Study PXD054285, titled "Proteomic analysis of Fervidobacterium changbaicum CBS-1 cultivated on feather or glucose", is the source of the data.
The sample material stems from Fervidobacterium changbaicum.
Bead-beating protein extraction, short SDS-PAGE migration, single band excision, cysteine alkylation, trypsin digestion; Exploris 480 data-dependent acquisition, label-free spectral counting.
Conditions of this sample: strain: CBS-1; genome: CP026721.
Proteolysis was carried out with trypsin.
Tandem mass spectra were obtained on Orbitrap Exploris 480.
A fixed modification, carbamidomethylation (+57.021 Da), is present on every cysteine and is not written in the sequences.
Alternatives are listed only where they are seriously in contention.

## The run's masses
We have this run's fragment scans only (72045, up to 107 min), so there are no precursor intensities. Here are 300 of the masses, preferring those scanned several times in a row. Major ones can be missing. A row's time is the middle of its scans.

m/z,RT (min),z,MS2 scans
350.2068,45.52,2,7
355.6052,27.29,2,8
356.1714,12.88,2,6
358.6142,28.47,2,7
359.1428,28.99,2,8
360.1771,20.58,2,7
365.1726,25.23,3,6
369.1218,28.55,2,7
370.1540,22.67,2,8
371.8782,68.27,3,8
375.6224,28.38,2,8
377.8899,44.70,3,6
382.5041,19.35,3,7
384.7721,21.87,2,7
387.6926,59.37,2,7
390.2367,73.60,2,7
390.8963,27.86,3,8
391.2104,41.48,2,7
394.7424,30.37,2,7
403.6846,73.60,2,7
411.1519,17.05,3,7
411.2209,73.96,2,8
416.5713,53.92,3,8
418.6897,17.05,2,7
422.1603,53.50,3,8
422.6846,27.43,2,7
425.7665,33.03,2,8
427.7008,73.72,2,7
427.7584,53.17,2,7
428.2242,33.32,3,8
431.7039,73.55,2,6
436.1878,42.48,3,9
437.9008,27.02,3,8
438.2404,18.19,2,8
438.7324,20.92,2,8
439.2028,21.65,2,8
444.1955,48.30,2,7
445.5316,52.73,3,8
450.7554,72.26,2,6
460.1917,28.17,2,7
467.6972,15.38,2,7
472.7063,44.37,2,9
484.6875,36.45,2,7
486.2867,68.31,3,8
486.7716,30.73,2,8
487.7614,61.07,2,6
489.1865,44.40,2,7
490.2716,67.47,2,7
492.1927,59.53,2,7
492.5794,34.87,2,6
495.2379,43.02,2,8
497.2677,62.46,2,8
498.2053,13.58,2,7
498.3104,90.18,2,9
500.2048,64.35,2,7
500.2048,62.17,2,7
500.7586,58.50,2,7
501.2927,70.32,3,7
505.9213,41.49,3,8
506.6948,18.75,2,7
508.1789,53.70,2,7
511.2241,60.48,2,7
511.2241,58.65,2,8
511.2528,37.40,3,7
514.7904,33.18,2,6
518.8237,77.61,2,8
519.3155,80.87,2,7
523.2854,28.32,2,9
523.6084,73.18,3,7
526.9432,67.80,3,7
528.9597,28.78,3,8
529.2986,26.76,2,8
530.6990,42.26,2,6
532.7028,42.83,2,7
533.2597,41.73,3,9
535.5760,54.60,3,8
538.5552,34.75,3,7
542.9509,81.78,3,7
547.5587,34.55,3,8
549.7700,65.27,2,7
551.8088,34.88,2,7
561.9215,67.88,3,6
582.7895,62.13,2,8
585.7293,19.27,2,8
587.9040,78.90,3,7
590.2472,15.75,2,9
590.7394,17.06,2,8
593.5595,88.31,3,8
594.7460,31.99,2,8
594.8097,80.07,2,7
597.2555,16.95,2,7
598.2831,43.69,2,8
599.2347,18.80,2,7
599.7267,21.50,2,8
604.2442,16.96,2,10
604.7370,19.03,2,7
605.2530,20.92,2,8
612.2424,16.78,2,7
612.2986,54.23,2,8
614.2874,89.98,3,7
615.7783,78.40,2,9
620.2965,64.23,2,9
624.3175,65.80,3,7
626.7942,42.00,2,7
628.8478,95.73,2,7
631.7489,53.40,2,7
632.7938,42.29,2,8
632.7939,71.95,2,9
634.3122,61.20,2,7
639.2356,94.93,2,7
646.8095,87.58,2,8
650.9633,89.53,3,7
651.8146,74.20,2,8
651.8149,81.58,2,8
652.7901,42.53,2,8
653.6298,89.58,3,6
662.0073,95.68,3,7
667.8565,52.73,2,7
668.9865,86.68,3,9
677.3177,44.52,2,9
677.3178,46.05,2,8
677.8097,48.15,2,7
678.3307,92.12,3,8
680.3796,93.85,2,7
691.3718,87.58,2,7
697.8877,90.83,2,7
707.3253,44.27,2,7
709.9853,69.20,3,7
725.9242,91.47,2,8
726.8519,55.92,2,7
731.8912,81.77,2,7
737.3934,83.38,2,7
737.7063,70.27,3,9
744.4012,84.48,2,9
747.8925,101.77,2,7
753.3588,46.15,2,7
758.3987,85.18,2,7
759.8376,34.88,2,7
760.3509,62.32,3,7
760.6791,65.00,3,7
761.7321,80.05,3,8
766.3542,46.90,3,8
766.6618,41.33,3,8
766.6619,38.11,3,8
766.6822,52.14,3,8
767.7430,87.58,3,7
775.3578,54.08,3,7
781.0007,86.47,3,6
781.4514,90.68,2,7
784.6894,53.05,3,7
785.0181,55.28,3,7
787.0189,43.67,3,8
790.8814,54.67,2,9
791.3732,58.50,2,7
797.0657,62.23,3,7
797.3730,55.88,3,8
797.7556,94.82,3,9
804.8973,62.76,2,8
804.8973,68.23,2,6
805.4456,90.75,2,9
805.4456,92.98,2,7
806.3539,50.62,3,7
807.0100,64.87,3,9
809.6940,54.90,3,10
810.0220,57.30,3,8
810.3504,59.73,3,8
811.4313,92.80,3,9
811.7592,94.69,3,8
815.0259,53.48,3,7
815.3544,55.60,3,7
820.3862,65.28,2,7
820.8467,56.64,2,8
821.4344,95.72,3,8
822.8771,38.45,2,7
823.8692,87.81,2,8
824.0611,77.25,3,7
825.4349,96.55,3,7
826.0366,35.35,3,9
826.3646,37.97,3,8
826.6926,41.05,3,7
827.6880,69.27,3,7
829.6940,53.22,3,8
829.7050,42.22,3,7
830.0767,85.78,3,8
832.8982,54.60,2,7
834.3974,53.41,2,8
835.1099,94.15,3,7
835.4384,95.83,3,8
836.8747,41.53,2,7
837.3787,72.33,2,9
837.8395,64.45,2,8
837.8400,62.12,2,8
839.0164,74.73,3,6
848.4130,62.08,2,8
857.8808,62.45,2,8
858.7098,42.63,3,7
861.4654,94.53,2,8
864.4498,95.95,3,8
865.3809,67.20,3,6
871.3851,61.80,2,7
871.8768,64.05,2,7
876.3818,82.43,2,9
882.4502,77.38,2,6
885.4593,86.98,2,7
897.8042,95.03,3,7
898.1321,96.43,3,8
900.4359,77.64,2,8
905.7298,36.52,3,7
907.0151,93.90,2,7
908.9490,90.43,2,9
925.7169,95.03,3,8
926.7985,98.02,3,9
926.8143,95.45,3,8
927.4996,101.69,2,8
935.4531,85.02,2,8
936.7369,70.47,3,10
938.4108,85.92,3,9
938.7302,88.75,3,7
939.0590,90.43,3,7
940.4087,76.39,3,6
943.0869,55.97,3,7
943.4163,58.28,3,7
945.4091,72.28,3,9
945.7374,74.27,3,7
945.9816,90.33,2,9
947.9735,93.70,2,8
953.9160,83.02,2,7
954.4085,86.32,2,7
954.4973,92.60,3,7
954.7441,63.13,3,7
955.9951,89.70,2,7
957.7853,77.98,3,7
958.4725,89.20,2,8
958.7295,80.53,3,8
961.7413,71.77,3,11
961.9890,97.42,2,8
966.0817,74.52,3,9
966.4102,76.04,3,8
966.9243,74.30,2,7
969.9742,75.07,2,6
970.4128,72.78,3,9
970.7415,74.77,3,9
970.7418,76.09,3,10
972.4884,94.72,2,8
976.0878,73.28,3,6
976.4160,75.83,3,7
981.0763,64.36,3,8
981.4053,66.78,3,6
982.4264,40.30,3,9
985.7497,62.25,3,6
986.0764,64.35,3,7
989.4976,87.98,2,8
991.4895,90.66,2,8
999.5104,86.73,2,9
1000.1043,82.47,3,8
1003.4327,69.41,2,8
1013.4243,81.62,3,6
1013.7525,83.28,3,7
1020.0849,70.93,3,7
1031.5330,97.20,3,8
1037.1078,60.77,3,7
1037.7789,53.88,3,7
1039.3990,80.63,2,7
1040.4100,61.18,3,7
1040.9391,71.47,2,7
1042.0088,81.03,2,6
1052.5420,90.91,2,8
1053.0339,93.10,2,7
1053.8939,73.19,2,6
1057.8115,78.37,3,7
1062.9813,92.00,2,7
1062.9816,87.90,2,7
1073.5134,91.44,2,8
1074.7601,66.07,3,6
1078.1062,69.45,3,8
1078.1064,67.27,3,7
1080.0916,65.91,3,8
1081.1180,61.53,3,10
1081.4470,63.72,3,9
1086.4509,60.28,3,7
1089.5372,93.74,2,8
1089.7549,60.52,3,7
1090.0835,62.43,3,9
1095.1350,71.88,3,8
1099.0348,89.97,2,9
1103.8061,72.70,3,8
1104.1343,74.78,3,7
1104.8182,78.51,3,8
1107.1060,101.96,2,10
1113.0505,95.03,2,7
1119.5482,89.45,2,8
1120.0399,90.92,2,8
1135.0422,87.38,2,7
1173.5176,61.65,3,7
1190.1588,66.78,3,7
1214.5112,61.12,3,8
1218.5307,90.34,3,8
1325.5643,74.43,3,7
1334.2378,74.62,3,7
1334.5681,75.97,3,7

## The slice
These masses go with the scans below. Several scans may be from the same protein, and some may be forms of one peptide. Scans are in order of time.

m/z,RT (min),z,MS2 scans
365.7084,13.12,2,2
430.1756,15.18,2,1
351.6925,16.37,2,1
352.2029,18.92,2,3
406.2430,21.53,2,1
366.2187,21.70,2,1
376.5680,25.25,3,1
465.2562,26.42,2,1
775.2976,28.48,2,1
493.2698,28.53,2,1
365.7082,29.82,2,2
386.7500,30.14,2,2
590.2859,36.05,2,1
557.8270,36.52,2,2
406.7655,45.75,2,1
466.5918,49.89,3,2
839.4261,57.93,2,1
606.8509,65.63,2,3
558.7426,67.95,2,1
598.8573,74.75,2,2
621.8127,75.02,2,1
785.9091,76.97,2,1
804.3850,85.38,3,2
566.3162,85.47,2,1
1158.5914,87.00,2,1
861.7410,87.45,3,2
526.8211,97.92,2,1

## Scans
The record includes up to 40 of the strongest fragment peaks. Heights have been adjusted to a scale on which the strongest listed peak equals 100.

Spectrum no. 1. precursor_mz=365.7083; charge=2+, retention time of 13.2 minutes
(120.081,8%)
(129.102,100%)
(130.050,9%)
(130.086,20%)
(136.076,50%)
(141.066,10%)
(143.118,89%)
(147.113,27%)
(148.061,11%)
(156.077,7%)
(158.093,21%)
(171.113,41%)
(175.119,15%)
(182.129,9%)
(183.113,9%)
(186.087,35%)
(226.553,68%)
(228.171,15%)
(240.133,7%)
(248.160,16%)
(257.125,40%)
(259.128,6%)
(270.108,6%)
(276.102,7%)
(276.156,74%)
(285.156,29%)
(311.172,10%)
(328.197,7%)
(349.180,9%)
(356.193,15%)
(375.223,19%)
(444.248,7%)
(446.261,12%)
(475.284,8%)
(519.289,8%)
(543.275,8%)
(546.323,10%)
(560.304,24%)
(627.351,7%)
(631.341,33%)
Peptide call: VANAVEK
Reliability: high
Runners-up: n/a
Annotated peaks:
129.10 → y1-H2O
130.09 → y1-NH3
143.12 → a2
147.11 → y1
158.09 → internal AN-CO
171.11 → b2
186.09 → internal AN
257.13 → internal ANA
259.13 → y2-NH3
276.16 → y2
285.16 → b3
328.20 → a4
356.19 → b4
375.22 → y3
446.26 → y4
543.28 → y5-NH3
560.30 → y5
631.34 → y6

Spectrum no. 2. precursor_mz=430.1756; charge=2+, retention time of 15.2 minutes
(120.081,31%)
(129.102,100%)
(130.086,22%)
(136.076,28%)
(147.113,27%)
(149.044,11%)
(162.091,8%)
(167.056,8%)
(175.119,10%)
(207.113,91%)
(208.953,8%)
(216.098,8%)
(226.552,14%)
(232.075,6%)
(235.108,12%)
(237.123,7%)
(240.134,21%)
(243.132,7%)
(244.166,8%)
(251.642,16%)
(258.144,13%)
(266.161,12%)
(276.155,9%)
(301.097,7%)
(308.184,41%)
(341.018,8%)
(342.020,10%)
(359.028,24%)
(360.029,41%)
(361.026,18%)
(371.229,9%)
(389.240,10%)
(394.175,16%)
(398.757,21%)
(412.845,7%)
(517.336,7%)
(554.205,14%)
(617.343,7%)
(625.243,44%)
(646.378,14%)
Peptide call: SFACCSK
Reliability: fairly high
Runners-up: n/a
Annotated peaks:
120.08 → imm. F
129.10 → y1-H2O
130.09 → y1-NH3
147.11 → y1
207.11 → a2
235.11 → b2
394.18 → y3
554.21 → y4
625.24 → y5

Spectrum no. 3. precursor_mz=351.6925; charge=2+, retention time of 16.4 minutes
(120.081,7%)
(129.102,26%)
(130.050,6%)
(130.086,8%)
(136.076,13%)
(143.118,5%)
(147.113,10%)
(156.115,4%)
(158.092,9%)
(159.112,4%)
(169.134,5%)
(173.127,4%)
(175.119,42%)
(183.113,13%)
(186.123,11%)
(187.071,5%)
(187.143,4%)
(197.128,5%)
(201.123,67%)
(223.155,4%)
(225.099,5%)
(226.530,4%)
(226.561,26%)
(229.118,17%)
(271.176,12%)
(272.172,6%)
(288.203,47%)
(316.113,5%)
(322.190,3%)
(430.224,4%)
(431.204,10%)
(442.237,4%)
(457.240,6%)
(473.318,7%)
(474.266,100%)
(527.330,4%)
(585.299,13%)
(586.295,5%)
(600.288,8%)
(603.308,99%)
Peptide call: no reliable match

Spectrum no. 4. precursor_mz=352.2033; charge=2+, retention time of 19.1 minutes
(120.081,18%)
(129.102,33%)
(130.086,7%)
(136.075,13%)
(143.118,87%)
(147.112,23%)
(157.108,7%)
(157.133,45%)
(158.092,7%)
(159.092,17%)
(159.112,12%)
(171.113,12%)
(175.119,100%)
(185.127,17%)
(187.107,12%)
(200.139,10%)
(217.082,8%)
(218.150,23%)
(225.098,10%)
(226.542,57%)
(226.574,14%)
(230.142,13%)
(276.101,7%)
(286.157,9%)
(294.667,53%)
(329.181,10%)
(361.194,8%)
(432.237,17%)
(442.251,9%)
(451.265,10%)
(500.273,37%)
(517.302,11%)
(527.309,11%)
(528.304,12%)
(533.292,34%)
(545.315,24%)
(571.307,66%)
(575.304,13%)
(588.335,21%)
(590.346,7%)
Peptide call: none found

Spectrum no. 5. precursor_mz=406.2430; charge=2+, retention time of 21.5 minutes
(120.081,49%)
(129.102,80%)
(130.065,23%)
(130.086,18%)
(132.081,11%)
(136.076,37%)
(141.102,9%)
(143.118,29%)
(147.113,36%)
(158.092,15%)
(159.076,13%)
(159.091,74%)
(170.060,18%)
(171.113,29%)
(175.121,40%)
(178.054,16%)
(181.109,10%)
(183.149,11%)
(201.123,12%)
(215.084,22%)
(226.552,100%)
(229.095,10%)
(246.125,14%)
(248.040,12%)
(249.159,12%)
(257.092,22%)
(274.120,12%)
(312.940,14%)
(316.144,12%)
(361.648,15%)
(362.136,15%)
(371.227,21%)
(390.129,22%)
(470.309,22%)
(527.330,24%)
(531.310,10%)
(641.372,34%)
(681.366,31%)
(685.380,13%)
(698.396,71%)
Peptide call: LGNGPVVR
Reliability: high
Runners-up: n/a
Annotated peaks:
143.12 → a2
158.09 → y1-NH3
171.11 → b2
175.12 → y1
229.10 → internal GNG
470.31 → y4
527.33 → y5
641.37 → y6
681.37 → y7-NH3
698.40 → y7

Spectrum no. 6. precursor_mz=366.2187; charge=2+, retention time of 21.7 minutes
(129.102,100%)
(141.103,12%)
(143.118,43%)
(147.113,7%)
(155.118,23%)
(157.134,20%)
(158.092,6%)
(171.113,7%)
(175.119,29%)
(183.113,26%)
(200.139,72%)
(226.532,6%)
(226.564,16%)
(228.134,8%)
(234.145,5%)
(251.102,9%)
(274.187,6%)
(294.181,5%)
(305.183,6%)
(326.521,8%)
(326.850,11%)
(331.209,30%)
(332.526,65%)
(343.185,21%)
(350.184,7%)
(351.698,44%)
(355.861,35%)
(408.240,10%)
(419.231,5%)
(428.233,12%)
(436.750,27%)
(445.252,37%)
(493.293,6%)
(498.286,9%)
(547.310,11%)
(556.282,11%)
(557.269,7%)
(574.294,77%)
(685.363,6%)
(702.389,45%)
Peptide call: ALIEASK
Reliability: low
Runners-up: ALAEISK (very low)
Annotated peaks, assuming the first:
129.10 → y1-H2O
147.11 → y1
157.13 → a2
234.15 → y2
305.18 → y3
547.31 → y5

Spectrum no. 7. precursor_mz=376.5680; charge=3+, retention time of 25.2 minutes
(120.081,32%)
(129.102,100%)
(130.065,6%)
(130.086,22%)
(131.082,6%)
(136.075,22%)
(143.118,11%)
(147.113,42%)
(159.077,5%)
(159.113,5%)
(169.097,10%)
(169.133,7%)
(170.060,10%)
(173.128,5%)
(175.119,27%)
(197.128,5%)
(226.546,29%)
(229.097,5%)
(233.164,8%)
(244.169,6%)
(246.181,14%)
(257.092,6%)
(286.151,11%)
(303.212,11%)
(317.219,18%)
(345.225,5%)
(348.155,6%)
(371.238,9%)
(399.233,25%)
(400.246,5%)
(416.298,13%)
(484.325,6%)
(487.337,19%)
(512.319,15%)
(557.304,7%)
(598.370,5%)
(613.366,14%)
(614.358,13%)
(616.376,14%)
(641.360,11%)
Peptide call: EILREALRK
Reliability: high
Runners-up: n/a
Annotated peaks:
129.10 → y1-H2O
130.09 → y1-NH3
147.11 → y1
244.17 → y4²⁺
303.21 → y2
399.23 → internal LRE
416.30 → y3
484.33 → a4
487.34 → y4
512.32 → b4
598.37 → y5-H2O
613.37 → a5
616.38 → y5
641.36 → b5

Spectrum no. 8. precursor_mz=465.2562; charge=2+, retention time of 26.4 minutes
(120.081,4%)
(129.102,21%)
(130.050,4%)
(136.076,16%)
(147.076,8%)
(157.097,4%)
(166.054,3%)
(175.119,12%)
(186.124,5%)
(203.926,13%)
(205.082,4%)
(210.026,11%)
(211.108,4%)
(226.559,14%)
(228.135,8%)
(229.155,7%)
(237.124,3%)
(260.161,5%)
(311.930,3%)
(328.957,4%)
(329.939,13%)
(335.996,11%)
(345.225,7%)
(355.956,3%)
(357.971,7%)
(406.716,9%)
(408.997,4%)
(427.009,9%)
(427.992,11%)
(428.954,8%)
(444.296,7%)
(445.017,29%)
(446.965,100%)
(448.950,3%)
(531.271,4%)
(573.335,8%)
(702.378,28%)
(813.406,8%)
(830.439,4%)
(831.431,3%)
Peptide call: VQEEVGLR
Reliability: high
Runners-up: n/a
Annotated peaks:
175.12 → y1
211.11 → b2-NH3
228.14 → b2
345.23 → y3
406.72 → y7-H2O²⁺
444.30 → y4
573.34 → y5
702.38 → y6
813.41 → y7-NH3
830.44 → y7

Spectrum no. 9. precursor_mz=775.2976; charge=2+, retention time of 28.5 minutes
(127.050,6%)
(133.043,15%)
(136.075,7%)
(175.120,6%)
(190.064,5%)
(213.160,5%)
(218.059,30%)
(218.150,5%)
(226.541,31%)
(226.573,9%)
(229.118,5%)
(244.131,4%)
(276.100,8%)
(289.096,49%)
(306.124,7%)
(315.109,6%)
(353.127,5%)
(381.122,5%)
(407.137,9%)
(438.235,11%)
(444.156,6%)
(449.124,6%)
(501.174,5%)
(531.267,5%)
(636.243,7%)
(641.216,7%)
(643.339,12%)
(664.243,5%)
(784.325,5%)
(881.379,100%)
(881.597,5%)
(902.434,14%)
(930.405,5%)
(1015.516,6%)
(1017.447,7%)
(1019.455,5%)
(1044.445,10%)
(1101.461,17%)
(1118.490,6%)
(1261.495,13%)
Peptide call: CGACGYPGCEGYAK
Reliability: high
Runners-up: n/a
Annotated peaks:
133.04 → a1
136.08 → imm. Y
190.06 → a2
218.06 → b2
218.15 → y2
289.10 → b3
315.11 → internal PGC
381.12 → internal CGY
438.24 → y4
444.16 → internal PGCE
449.12 → b4
501.17 → internal PGCEG
664.24 → internal PGCEGY
784.33 → y7
881.38 → y8
1044.45 → y9
1101.46 → y10
1261.50 → y11

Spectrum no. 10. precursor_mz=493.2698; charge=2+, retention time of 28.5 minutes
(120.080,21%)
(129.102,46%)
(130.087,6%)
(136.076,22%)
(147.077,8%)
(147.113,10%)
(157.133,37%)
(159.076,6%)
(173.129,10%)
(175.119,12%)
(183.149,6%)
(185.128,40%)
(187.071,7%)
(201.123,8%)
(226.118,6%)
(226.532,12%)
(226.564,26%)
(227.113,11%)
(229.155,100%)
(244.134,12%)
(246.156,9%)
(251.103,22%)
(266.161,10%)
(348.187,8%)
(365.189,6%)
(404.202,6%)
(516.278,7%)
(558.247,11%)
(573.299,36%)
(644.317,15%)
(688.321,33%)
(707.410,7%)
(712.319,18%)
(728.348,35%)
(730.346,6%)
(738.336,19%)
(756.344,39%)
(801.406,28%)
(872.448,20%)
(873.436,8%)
Peptide call: IAIDGPAGSGK
Reliability: high
Runners-up: n/a
Annotated peaks:
129.10 → y1-H2O
130.09 → y1-NH3
147.11 → y1
157.13 → a2
185.13 → b2
226.12 → internal GPA
348.19 → y4
516.28 → y6
573.30 → y7
688.32 → y8
801.41 → y9
872.45 → y10

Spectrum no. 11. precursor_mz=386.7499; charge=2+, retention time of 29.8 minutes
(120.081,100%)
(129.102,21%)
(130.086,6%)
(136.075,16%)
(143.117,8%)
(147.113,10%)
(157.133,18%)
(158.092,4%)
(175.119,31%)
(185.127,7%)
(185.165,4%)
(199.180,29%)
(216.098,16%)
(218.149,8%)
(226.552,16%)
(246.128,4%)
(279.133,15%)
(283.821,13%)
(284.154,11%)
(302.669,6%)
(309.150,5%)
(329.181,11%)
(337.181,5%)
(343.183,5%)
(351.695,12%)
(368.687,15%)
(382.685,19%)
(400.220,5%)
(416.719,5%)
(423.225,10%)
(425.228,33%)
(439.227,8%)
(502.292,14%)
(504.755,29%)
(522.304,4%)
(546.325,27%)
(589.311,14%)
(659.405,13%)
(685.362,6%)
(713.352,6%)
Peptide call: IITNLAK
Reliability: medium
Runners-up: n/a
Annotated peaks:
129.10 → y1-H2O
130.09 → y1-NH3
147.11 → y1
199.18 → a2
218.15 → y2
546.33 → y5
659.41 → y6

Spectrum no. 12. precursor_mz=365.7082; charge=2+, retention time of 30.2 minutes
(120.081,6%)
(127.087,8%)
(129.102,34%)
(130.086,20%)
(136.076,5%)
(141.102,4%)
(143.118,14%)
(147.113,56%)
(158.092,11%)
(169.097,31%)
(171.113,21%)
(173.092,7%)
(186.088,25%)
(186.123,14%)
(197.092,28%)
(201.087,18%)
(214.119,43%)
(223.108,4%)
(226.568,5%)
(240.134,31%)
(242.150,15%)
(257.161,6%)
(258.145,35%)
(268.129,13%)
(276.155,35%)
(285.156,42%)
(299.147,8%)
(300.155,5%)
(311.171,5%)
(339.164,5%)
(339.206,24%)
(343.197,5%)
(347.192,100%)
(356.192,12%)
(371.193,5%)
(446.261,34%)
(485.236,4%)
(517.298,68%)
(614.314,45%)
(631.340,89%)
Same precursor as scan 1, but 17 min later. Shared peaks include that scan's b2, b3, b4, y1, y2, y4 and y6.
Peptide call: VANAVEK
Reliability: high
Runners-up: n/a
Annotated peaks:
129.10 → y1-H2O
130.09 → y1-NH3
143.12 → a2
147.11 → y1
158.09 → internal AN-CO
171.11 → b2
186.09 → internal AN
257.16 → a3
258.15 → y2-H2O
268.13 → b3-NH3
276.16 → y2
285.16 → b3
300.16 → internal AVE
339.16 → b4-NH3
356.19 → b4
446.26 → y4
614.31 → y6-NH3
631.34 → y6

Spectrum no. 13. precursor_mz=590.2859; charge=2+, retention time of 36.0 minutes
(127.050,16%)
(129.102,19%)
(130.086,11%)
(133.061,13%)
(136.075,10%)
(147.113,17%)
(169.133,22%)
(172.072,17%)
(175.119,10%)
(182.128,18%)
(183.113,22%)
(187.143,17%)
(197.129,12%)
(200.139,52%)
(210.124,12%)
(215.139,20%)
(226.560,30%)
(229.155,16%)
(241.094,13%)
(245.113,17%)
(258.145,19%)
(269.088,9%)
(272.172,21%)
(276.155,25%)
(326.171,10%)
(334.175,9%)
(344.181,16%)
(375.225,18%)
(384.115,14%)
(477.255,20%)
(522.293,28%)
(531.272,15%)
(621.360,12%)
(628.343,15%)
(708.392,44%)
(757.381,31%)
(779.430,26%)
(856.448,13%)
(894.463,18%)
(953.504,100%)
Peptide call: GGGNDASVFVEK
Reliability: high
Runners-up: n/a
Annotated peaks:
129.10 → y1-H2O
130.09 → y1-NH3
147.11 → y1
172.07 → b3
258.15 → y2-H2O
269.09 → b4-NH3
276.16 → y2
334.18 → internal SVF
375.23 → y3
384.12 → b5-NH3
522.29 → y4
621.36 → y5
708.39 → y6
779.43 → y7
894.46 → y8

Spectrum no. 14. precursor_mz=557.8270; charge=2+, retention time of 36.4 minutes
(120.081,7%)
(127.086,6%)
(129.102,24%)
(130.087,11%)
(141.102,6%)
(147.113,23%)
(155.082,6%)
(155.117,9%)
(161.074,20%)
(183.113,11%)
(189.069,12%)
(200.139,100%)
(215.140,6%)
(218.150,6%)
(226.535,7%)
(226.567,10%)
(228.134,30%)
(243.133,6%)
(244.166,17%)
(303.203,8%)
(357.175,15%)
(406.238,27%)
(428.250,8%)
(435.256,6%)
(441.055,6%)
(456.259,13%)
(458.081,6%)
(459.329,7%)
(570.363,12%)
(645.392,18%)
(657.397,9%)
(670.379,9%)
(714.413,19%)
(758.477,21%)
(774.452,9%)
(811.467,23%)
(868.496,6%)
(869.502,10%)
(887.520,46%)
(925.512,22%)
Peptide call: none found

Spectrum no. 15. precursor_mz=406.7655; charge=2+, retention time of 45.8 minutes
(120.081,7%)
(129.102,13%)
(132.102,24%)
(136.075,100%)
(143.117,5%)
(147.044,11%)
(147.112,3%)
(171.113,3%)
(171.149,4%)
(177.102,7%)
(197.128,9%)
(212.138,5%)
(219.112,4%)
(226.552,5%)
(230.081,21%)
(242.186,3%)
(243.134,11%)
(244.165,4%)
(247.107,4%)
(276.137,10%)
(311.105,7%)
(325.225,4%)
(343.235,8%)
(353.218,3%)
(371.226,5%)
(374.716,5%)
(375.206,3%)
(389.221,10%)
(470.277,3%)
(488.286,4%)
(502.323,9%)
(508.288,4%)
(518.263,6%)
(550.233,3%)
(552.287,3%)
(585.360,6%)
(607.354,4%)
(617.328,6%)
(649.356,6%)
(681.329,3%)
Peptide call: VALSVPVK
Reliability: low
Runners-up: n/a
Annotated peaks:
129.10 → y1-H2O
143.12 → a2
147.11 → y1
171.11 → b2
325.23 → y3-H2O
343.24 → y3
353.22 → b4-H2O
371.23 → b4

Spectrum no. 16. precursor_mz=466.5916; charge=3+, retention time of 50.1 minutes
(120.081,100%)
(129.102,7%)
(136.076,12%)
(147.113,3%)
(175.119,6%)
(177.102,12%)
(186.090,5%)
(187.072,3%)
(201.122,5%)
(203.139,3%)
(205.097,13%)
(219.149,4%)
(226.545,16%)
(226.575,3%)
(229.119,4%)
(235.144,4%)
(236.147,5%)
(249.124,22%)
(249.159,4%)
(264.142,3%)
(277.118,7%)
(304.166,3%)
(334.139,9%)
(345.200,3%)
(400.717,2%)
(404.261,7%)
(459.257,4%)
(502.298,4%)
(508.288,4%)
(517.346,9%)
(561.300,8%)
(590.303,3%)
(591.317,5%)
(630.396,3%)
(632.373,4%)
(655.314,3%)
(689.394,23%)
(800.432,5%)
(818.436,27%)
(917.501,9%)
Peptide call: no reliable match

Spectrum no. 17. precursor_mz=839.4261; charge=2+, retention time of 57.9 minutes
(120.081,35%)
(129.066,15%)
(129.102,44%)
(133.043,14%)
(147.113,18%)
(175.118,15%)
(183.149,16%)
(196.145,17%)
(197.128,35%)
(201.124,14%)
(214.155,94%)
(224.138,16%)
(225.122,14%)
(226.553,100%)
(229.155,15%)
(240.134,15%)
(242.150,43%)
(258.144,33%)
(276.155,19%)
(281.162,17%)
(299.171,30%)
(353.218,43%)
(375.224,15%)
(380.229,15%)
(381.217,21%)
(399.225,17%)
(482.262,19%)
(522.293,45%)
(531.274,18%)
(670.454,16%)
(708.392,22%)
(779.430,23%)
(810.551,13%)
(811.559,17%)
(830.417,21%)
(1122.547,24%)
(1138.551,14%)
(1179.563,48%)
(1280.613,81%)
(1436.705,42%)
Against scan 13, the neutral mass is about 498.28 Da heavier. The peaks in common include that scan's y1, y2, y3, y4, y6 and y7.
Peptide call: QIGVTGGGNDASVFVEK
Reliability: high
Runners-up: n/a
Annotated peaks:
120.08 → imm. F
129.10 → y1-H2O
147.11 → y1
201.12 → internal VT
214.16 → a2
224.14 → b2-H2O
225.12 → b2-NH3
242.15 → b2
258.14 → y2-H2O
276.16 → y2
281.16 → b3-H2O
299.17 → b3
375.22 → y3
380.23 → b4-H2O
381.22 → b4-NH3
482.26 → b5-NH3
522.29 → y4
708.39 → y6
779.43 → y7
830.42 → precursor-H2O²⁺
1122.55 → y11
1138.55 → b13-H2O
1179.56 → y12
1280.61 → y13
1436.71 → y15

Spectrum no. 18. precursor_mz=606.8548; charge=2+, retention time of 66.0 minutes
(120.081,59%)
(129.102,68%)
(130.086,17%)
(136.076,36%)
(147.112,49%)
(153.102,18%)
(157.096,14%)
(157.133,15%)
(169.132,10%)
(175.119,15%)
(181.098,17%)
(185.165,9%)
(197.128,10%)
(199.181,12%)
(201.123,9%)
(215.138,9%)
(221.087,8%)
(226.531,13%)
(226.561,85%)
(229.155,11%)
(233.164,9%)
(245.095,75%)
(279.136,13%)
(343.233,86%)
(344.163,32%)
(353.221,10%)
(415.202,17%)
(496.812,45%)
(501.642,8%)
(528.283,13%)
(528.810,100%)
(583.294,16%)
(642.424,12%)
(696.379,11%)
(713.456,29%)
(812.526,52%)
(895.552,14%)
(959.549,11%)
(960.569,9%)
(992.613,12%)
Peptide call: GVPM[Oxidation]VALSVPVK
Reliability: high
Runners-up: n/a
Annotated peaks:
129.10 → a2
130.09 → y1-NH3
147.11 → y1
157.10 → b2
169.13 → internal VP-CO
197.13 → internal VP
201.12 → internal LS
229.16 → y2-NH3
245.10 → internal PM[Oxidation]
343.23 → y3
344.16 → internal VPM[Oxidation]
415.20 → internal PM[Oxidation]VA
496.81 → y10-CH4SO²⁺
528.28 → internal PM[Oxidation]VAL
528.81 → y10²⁺
642.42 → y6
713.46 → y7
812.53 → y8
959.55 → y9
992.61 → y10-CH4SO

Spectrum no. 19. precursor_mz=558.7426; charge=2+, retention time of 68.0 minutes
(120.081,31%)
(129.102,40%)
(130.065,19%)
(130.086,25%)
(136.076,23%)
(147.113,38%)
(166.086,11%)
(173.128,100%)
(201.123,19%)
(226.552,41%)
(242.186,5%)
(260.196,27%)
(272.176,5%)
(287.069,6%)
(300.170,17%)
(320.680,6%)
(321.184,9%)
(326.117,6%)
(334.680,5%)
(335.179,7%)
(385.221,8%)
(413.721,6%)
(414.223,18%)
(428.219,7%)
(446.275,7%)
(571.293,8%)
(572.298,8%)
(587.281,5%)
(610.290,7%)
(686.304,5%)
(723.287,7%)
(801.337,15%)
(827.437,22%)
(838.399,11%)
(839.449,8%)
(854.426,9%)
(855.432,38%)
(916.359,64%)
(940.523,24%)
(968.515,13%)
Peptide call: SLDDRFGCF
Reliability: high
Runners-up: n/a
Annotated peaks:
120.08 → imm. F
166.09 → y1
173.13 → a2
201.12 → b2
326.12 → y2
587.28 → b5
686.30 → y5
801.34 → y6
916.36 → y7

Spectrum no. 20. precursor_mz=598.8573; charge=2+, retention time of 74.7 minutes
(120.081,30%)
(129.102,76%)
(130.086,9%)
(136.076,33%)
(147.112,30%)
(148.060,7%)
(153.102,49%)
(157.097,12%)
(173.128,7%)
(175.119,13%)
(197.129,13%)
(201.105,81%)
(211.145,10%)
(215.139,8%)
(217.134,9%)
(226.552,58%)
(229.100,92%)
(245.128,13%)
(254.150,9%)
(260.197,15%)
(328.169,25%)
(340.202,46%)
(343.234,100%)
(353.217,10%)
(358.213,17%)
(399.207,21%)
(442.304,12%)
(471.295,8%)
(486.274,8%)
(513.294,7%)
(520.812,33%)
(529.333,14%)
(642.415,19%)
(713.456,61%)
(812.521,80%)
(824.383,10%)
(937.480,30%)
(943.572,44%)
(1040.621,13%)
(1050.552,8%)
Compared with scan 18, this peptide measures about 15.99 Da lighter. Recurring here: scan 18's b2, y1, y3, y6, y7 and y8. Moved by the same mass, divided by the ion's charge: that scan's y9 to 943.57, y10²⁺ to 520.81.
Peptide call: GVPMVALSVPVK
Reliability: high
Runners-up: n/a
Annotated peaks:
129.10 → a2
130.09 → y1-NH3
147.11 → y1
157.10 → b2
197.13 → internal VP
201.11 → internal PM-CO
229.10 → internal PM
254.15 → b3
328.17 → internal VPM
343.23 → y3
399.21 → internal PMVA
442.30 → y4
520.81 → y10²⁺
529.33 → y5
642.42 → y6
713.46 → y7
812.52 → y8
943.57 → y9
1040.62 → y10

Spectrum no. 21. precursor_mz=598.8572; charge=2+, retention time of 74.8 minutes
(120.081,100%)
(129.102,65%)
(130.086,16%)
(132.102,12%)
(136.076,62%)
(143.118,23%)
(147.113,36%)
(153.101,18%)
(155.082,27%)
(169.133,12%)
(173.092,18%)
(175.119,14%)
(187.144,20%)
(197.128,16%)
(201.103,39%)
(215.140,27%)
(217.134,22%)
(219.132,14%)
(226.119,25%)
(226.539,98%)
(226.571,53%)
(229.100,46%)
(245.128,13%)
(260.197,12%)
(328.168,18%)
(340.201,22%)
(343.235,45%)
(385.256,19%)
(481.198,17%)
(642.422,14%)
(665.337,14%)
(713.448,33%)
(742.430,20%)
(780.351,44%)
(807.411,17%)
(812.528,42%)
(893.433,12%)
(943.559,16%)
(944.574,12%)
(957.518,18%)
The same precursor as scan 20 and at about the same time. The peaks in common include that scan's y1, y3, y6, y7, y8 and y9.
Peptide call: GVPMVALSVPVK
Reliability: high
Runners-up: n/a
Annotated peaks:
129.10 → a2
130.09 → y1-NH3
147.11 → y1
328.17 → internal VPM
343.24 → y3
642.42 → y6
713.45 → y7
812.53 → y8
943.56 → y9

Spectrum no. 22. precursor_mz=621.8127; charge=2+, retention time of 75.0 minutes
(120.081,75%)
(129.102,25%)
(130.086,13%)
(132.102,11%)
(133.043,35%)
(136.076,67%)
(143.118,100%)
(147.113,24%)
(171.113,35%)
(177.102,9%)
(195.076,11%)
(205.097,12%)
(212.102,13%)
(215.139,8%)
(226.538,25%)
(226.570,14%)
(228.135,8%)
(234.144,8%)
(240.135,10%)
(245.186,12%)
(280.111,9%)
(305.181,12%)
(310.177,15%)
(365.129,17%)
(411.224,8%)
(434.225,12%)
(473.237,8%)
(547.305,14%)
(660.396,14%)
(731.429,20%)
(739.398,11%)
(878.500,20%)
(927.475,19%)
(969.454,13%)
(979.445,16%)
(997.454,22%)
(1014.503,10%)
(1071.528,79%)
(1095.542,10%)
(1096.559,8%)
Peptide call: FGCFALIEASK
Reliability: high
Runners-up: n/a
Annotated peaks:
120.08 → imm. F
129.10 → y1-H2O
130.09 → y1-NH3
133.04 → imm. C(cam)
147.11 → y1
177.10 → a2
205.10 → b2
234.14 → y2
305.18 → y3
365.13 → b3
434.23 → y4
547.31 → y5
660.40 → y6
731.43 → y7
878.50 → y8
1095.54 → y10

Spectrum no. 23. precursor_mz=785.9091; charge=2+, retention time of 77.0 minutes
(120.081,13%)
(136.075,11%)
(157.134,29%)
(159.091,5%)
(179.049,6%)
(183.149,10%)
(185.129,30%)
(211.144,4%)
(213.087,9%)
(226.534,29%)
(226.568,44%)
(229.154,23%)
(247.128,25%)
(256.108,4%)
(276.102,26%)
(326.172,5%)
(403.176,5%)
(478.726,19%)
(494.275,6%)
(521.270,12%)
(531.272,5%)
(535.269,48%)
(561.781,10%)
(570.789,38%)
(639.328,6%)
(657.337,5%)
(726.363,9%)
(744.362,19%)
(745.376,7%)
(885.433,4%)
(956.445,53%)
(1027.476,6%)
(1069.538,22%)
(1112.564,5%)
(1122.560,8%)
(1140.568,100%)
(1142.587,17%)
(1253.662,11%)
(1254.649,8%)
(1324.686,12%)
Peptide call: ALAHTYSPDLAIAID
Reliability: high
Runners-up: n/a
Annotated peaks:
136.08 → imm. Y
157.13 → a2
185.13 → b2
213.09 → internal PD
247.13 → y2
326.17 → internal PDL
478.73 → b9²⁺
494.28 → b5
535.27 → b10²⁺
561.78 → b11-H2O²⁺
570.79 → b11²⁺
639.33 → b6-H2O
657.34 → b6
726.36 → b7-H2O
744.36 → b7
956.45 → b9
1069.54 → b10
1122.56 → b11-H2O
1140.57 → b11
1253.66 → b12
1324.69 → b13

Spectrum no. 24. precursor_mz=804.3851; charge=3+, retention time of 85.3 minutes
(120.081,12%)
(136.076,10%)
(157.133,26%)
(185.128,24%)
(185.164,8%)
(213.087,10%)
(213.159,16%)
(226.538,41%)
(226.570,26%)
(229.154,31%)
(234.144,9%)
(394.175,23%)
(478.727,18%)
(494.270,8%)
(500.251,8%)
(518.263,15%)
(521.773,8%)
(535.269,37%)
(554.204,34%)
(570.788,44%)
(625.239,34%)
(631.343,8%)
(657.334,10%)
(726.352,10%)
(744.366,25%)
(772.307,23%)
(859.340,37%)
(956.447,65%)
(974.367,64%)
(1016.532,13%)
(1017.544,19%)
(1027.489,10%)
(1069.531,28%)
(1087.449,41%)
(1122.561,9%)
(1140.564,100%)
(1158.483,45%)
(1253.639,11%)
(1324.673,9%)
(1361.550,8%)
Relative to scan 23, the neutral mass is about 840.33 Da heavier. Recurring here: that scan's b9, b9²⁺, b10, b10²⁺, b11, b11²⁺, b12 and b13. Moved by the same mass: that scan's y2 to 1087.45 (y9 here).
Peptide call: ALAHTYSPDLAIAIDSFACCSK
Reliability: high
Runners-up: n/a
Annotated peaks:
120.08 → imm. F
136.08 → imm. Y
157.13 → a2
185.13 → b2
213.09 → internal PD
234.14 → y2
394.18 → y3
478.73 → b9²⁺
494.27 → b5
535.27 → b10²⁺
554.20 → y4
570.79 → b11²⁺
625.24 → y5
657.33 → b6
726.35 → b7-H2O
744.37 → b7
772.31 → y6
859.34 → y7
956.45 → b9
974.37 → y8
1069.53 → b10
1087.45 → y9
1122.56 → b11-H2O
1140.56 → b11
1158.48 → y10
1253.64 → b12
1324.67 → b13

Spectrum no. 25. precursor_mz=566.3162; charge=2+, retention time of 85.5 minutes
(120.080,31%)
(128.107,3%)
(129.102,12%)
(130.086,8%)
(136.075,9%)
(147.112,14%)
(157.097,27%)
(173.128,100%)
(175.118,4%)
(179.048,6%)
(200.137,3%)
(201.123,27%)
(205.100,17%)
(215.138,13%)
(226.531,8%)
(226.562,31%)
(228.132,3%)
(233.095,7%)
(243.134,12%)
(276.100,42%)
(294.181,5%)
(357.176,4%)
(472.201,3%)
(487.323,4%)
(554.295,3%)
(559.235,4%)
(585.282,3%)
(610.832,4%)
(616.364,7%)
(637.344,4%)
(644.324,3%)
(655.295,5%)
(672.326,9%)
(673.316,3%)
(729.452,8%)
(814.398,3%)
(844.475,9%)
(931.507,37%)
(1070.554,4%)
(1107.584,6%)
Peptide call: SLSDLENLIK
Reliability: high
Runners-up: n/a
Annotated peaks:
129.10 → y1-H2O
130.09 → y1-NH3
147.11 → y1
173.13 → a2
200.14 → internal NL-CO
201.12 → b2
215.14 → internal LE-CO
228.13 → internal NL
243.13 → internal LE
357.18 → internal LEN
472.20 → internal DLEN
487.32 → y4
616.36 → y5
729.45 → y6
844.48 → y7
931.51 → y8

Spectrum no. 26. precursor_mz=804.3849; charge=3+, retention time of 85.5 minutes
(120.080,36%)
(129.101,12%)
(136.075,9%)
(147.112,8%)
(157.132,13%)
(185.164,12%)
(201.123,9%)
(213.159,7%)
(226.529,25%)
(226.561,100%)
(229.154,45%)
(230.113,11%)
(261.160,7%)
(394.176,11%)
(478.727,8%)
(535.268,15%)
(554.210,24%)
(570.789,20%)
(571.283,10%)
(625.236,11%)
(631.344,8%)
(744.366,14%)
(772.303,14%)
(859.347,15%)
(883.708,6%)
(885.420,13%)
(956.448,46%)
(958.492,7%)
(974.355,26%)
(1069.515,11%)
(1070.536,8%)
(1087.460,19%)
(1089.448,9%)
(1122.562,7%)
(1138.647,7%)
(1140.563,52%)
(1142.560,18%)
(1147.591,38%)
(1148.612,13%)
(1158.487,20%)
Same precursor as scan 24 and at about the same time. Recurring here: scan 24's y3, y4, y5, y6, y7, y8, y9 and y10.
Peptide call: ALAHTYSPDLAIAIDSFACCSK
Reliability: high
Runners-up: n/a
Annotated peaks:
120.08 → imm. F
129.10 → y1-H2O
136.08 → imm. Y
147.11 → y1
157.13 → a2
394.18 → y3
478.73 → b9²⁺
535.27 → b10²⁺
554.21 → y4
570.79 → b11²⁺
625.24 → y5
744.37 → b7
772.30 → y6
859.35 → y7
956.45 → b9
974.36 → y8
1069.52 → b10
1087.46 → y9
1122.56 → b11-H2O
1140.56 → b11
1158.49 → y10

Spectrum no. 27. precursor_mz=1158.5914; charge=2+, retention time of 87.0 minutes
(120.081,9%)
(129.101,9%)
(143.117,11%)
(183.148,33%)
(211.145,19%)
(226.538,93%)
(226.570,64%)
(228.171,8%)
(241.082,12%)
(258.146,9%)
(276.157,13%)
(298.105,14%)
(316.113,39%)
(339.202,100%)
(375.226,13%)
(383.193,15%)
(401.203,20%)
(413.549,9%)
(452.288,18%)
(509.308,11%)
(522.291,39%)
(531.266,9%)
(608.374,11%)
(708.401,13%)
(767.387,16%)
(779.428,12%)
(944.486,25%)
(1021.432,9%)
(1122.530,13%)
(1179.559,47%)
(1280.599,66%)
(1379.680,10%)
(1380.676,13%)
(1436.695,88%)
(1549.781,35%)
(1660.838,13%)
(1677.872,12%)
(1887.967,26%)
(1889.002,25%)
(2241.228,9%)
Relative to scan 17, the neutral mass is about 638.33 Da heavier. Shared peaks include that scan's y3, y4, y6, y7, y11, y12, y13 and y15.
Peptide call: EEGIPLQIGVTGGGNDASVFVEK
Reliability: high
Runners-up: n/a
Annotated peaks:
120.08 → imm. F
129.10 → y1-H2O
183.15 → internal IP-CO
211.15 → internal IP
241.08 → b2-H2O
258.15 → y2-H2O
276.16 → y2
298.11 → b3-H2O
316.11 → b3
339.20 → internal PLQ
375.23 → y3
452.29 → internal IPLQ
509.31 → internal PLQIG
522.29 → y4
608.37 → internal PLQIGV
708.40 → y6
767.39 → b7
779.43 → y7
944.49 → y19²⁺
1122.53 → y11
1179.56 → y12
1280.60 → y13
1379.68 → y14
1380.68 → y14 iso1
1436.70 → y15
1549.78 → y16
1660.84 → y17-NH3
1677.87 → y17
1887.97 → y19

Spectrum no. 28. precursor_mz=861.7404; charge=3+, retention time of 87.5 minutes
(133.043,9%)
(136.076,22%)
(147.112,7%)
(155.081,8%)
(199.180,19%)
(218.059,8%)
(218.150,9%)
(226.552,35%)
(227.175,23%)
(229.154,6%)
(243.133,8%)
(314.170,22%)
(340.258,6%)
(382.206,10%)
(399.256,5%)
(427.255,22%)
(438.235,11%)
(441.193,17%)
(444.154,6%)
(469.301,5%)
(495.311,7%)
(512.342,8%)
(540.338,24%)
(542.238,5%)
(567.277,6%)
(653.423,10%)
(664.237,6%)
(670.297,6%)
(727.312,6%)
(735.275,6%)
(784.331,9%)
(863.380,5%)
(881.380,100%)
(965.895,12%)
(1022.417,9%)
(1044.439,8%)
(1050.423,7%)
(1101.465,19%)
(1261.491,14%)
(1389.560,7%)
Against scan 9, this peptide measures about 1033.62 Da heavier. The peaks in common include that scan's y2, y4, y7, y8, y9, y10 and y11.
Peptide call: LILEALPGINCGACGYPGCEGYAK
Reliability: high
Runners-up: n/a
Annotated peaks:
133.04 → imm. C(cam)
136.08 → imm. Y
147.11 → y1
155.08 → internal PG
199.18 → a2
218.06 → internal CG
218.15 → y2
227.18 → b2
243.13 → internal LE
314.17 → internal LEA
340.26 → b3
382.21 → internal PGIN
427.26 → internal ILEA
438.24 → y4
441.19 → y8²⁺
444.15 → internal PGCE
469.30 → b4
512.34 → a5
540.34 → b5
542.24 → internal PGINC
567.28 → y5
653.42 → b6
664.24 → internal PGCEGY
727.31 → y6
784.33 → y7
881.38 → y8
965.90 → y18²⁺
1044.44 → y9
1101.47 → y10
1261.49 → y11
1389.56 → y13

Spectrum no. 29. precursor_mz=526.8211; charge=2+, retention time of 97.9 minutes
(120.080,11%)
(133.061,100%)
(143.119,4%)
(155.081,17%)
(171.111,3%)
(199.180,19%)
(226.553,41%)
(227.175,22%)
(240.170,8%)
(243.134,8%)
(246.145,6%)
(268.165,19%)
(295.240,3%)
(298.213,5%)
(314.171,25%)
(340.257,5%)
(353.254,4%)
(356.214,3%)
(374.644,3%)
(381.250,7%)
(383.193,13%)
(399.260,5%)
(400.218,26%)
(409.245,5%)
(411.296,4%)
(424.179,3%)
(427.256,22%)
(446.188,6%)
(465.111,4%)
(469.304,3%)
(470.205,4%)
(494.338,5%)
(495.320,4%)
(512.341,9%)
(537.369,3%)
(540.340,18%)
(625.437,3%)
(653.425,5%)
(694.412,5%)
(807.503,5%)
Relative to scan 28, this peptide measures about 1530.57 Da lighter. Shared peaks include scan 28's b2, b3, b4, b5 and b6.
Peptide call: LILEALPGIN
Reliability: high
Runners-up: n/a
Annotated peaks:
133.06 → y1
143.12 → internal GI-CO
155.08 → internal PG
171.11 → internal GI
199.18 → a2
227.18 → b2
243.13 → internal LE
246.15 → y2
268.17 → internal LPG
314.17 → internal LEA
340.26 → b3
381.25 → internal LPGI
383.19 → y4-NH3
400.22 → y4
427.26 → internal ILEA
469.30 → b4
512.34 → a5
540.34 → b5
653.43 → b6
807.50 → b8

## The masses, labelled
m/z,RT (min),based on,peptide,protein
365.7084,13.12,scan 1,VANAVEK,-
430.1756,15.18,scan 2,SFACCSK,M42 family peptidase (A0ABX5QQC6)
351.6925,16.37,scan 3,unlabelled,-
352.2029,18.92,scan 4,unlabelled,-
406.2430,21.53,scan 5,LGNGPVVR,M42 family peptidase (A0ABX5QQC6)
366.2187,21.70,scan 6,ALIEASK (uncertain),"M42 family peptidase (A0ABX5QQC6), if the peptide is right"
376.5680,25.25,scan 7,EILREALRK,-
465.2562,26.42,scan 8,VQEEVGLR,M42 family peptidase (A0ABX5QQC6)
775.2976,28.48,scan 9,CGACGYPGCEGYAK,RnfABCDGE type electron transport complex subunit B (A0ABX5QSF1)
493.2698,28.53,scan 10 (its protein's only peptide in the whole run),IAIDGPAGSGK,cmk (rests on one peptide)
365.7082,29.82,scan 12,VANAVEK,-
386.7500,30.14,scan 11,IITNLAK (uncertain),"M42 family peptidase (A0ABX5QQC6), if the peptide is right"
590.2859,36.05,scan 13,GGGNDASVFVEK,M42 family peptidase (A0ABX5QQC6)
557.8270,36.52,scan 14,unlabelled,-
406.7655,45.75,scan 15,VALSVPVK (uncertain),"M42 family peptidase (A0ABX5QQC6), if the peptide is right"
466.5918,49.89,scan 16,unlabelled,-
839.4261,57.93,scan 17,QIGVTGGGNDASVFVEK,M42 family peptidase (A0ABX5QQC6)
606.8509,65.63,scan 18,GVPM[Oxidation]VALSVPVK,M42 family peptidase (A0ABX5QQC6)
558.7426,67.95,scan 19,SLDDRFGCF,M42 family peptidase (A0ABX5QQC6)
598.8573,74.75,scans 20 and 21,GVPMVALSVPVK,M42 family peptidase (A0ABX5QQC6)
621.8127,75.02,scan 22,FGCFALIEASK,M42 family peptidase (A0ABX5QQC6)
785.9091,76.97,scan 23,ALAHTYSPDLAIAID,M42 family peptidase (A0ABX5QQC6)
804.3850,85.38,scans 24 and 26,ALAHTYSPDLAIAIDSFACCSK,M42 family peptidase (A0ABX5QQC6)
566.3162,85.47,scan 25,SLSDLENLIK,M42 family peptidase (A0ABX5QQC6)
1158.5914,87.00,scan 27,EEGIPLQIGVTGGGNDASVFVEK,M42 family peptidase (A0ABX5QQC6)
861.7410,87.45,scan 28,LILEALPGINCGACGYPGCEGYAK,RnfABCDGE type electron transport complex subunit B (A0ABX5QSF1)
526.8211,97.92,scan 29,LILEALPGIN,RnfABCDGE type electron transport complex subunit B (A0ABX5QSF1)

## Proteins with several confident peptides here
- Scans 2, 5, 8, 13, 17, 18, 19, 20, 21, 22, 23, 24, 25, 26 and 27: 12 peptides of M42 family peptidase (CBS1_01645, A0ABX5QQC6). These scans cover residues 170-185, 199-206, 210-231, 238-245, 267-301 and 311-320 of its 329 residues. Scans 6, 11 and 15 may belong here too.
- Scans 9, 28 and 29: 3 peptides of RnfABCDGE type electron transport complex subunit B (CBS1_06630, A0ABX5QSF1). These scans cover residues 38-61 of its 95 residues.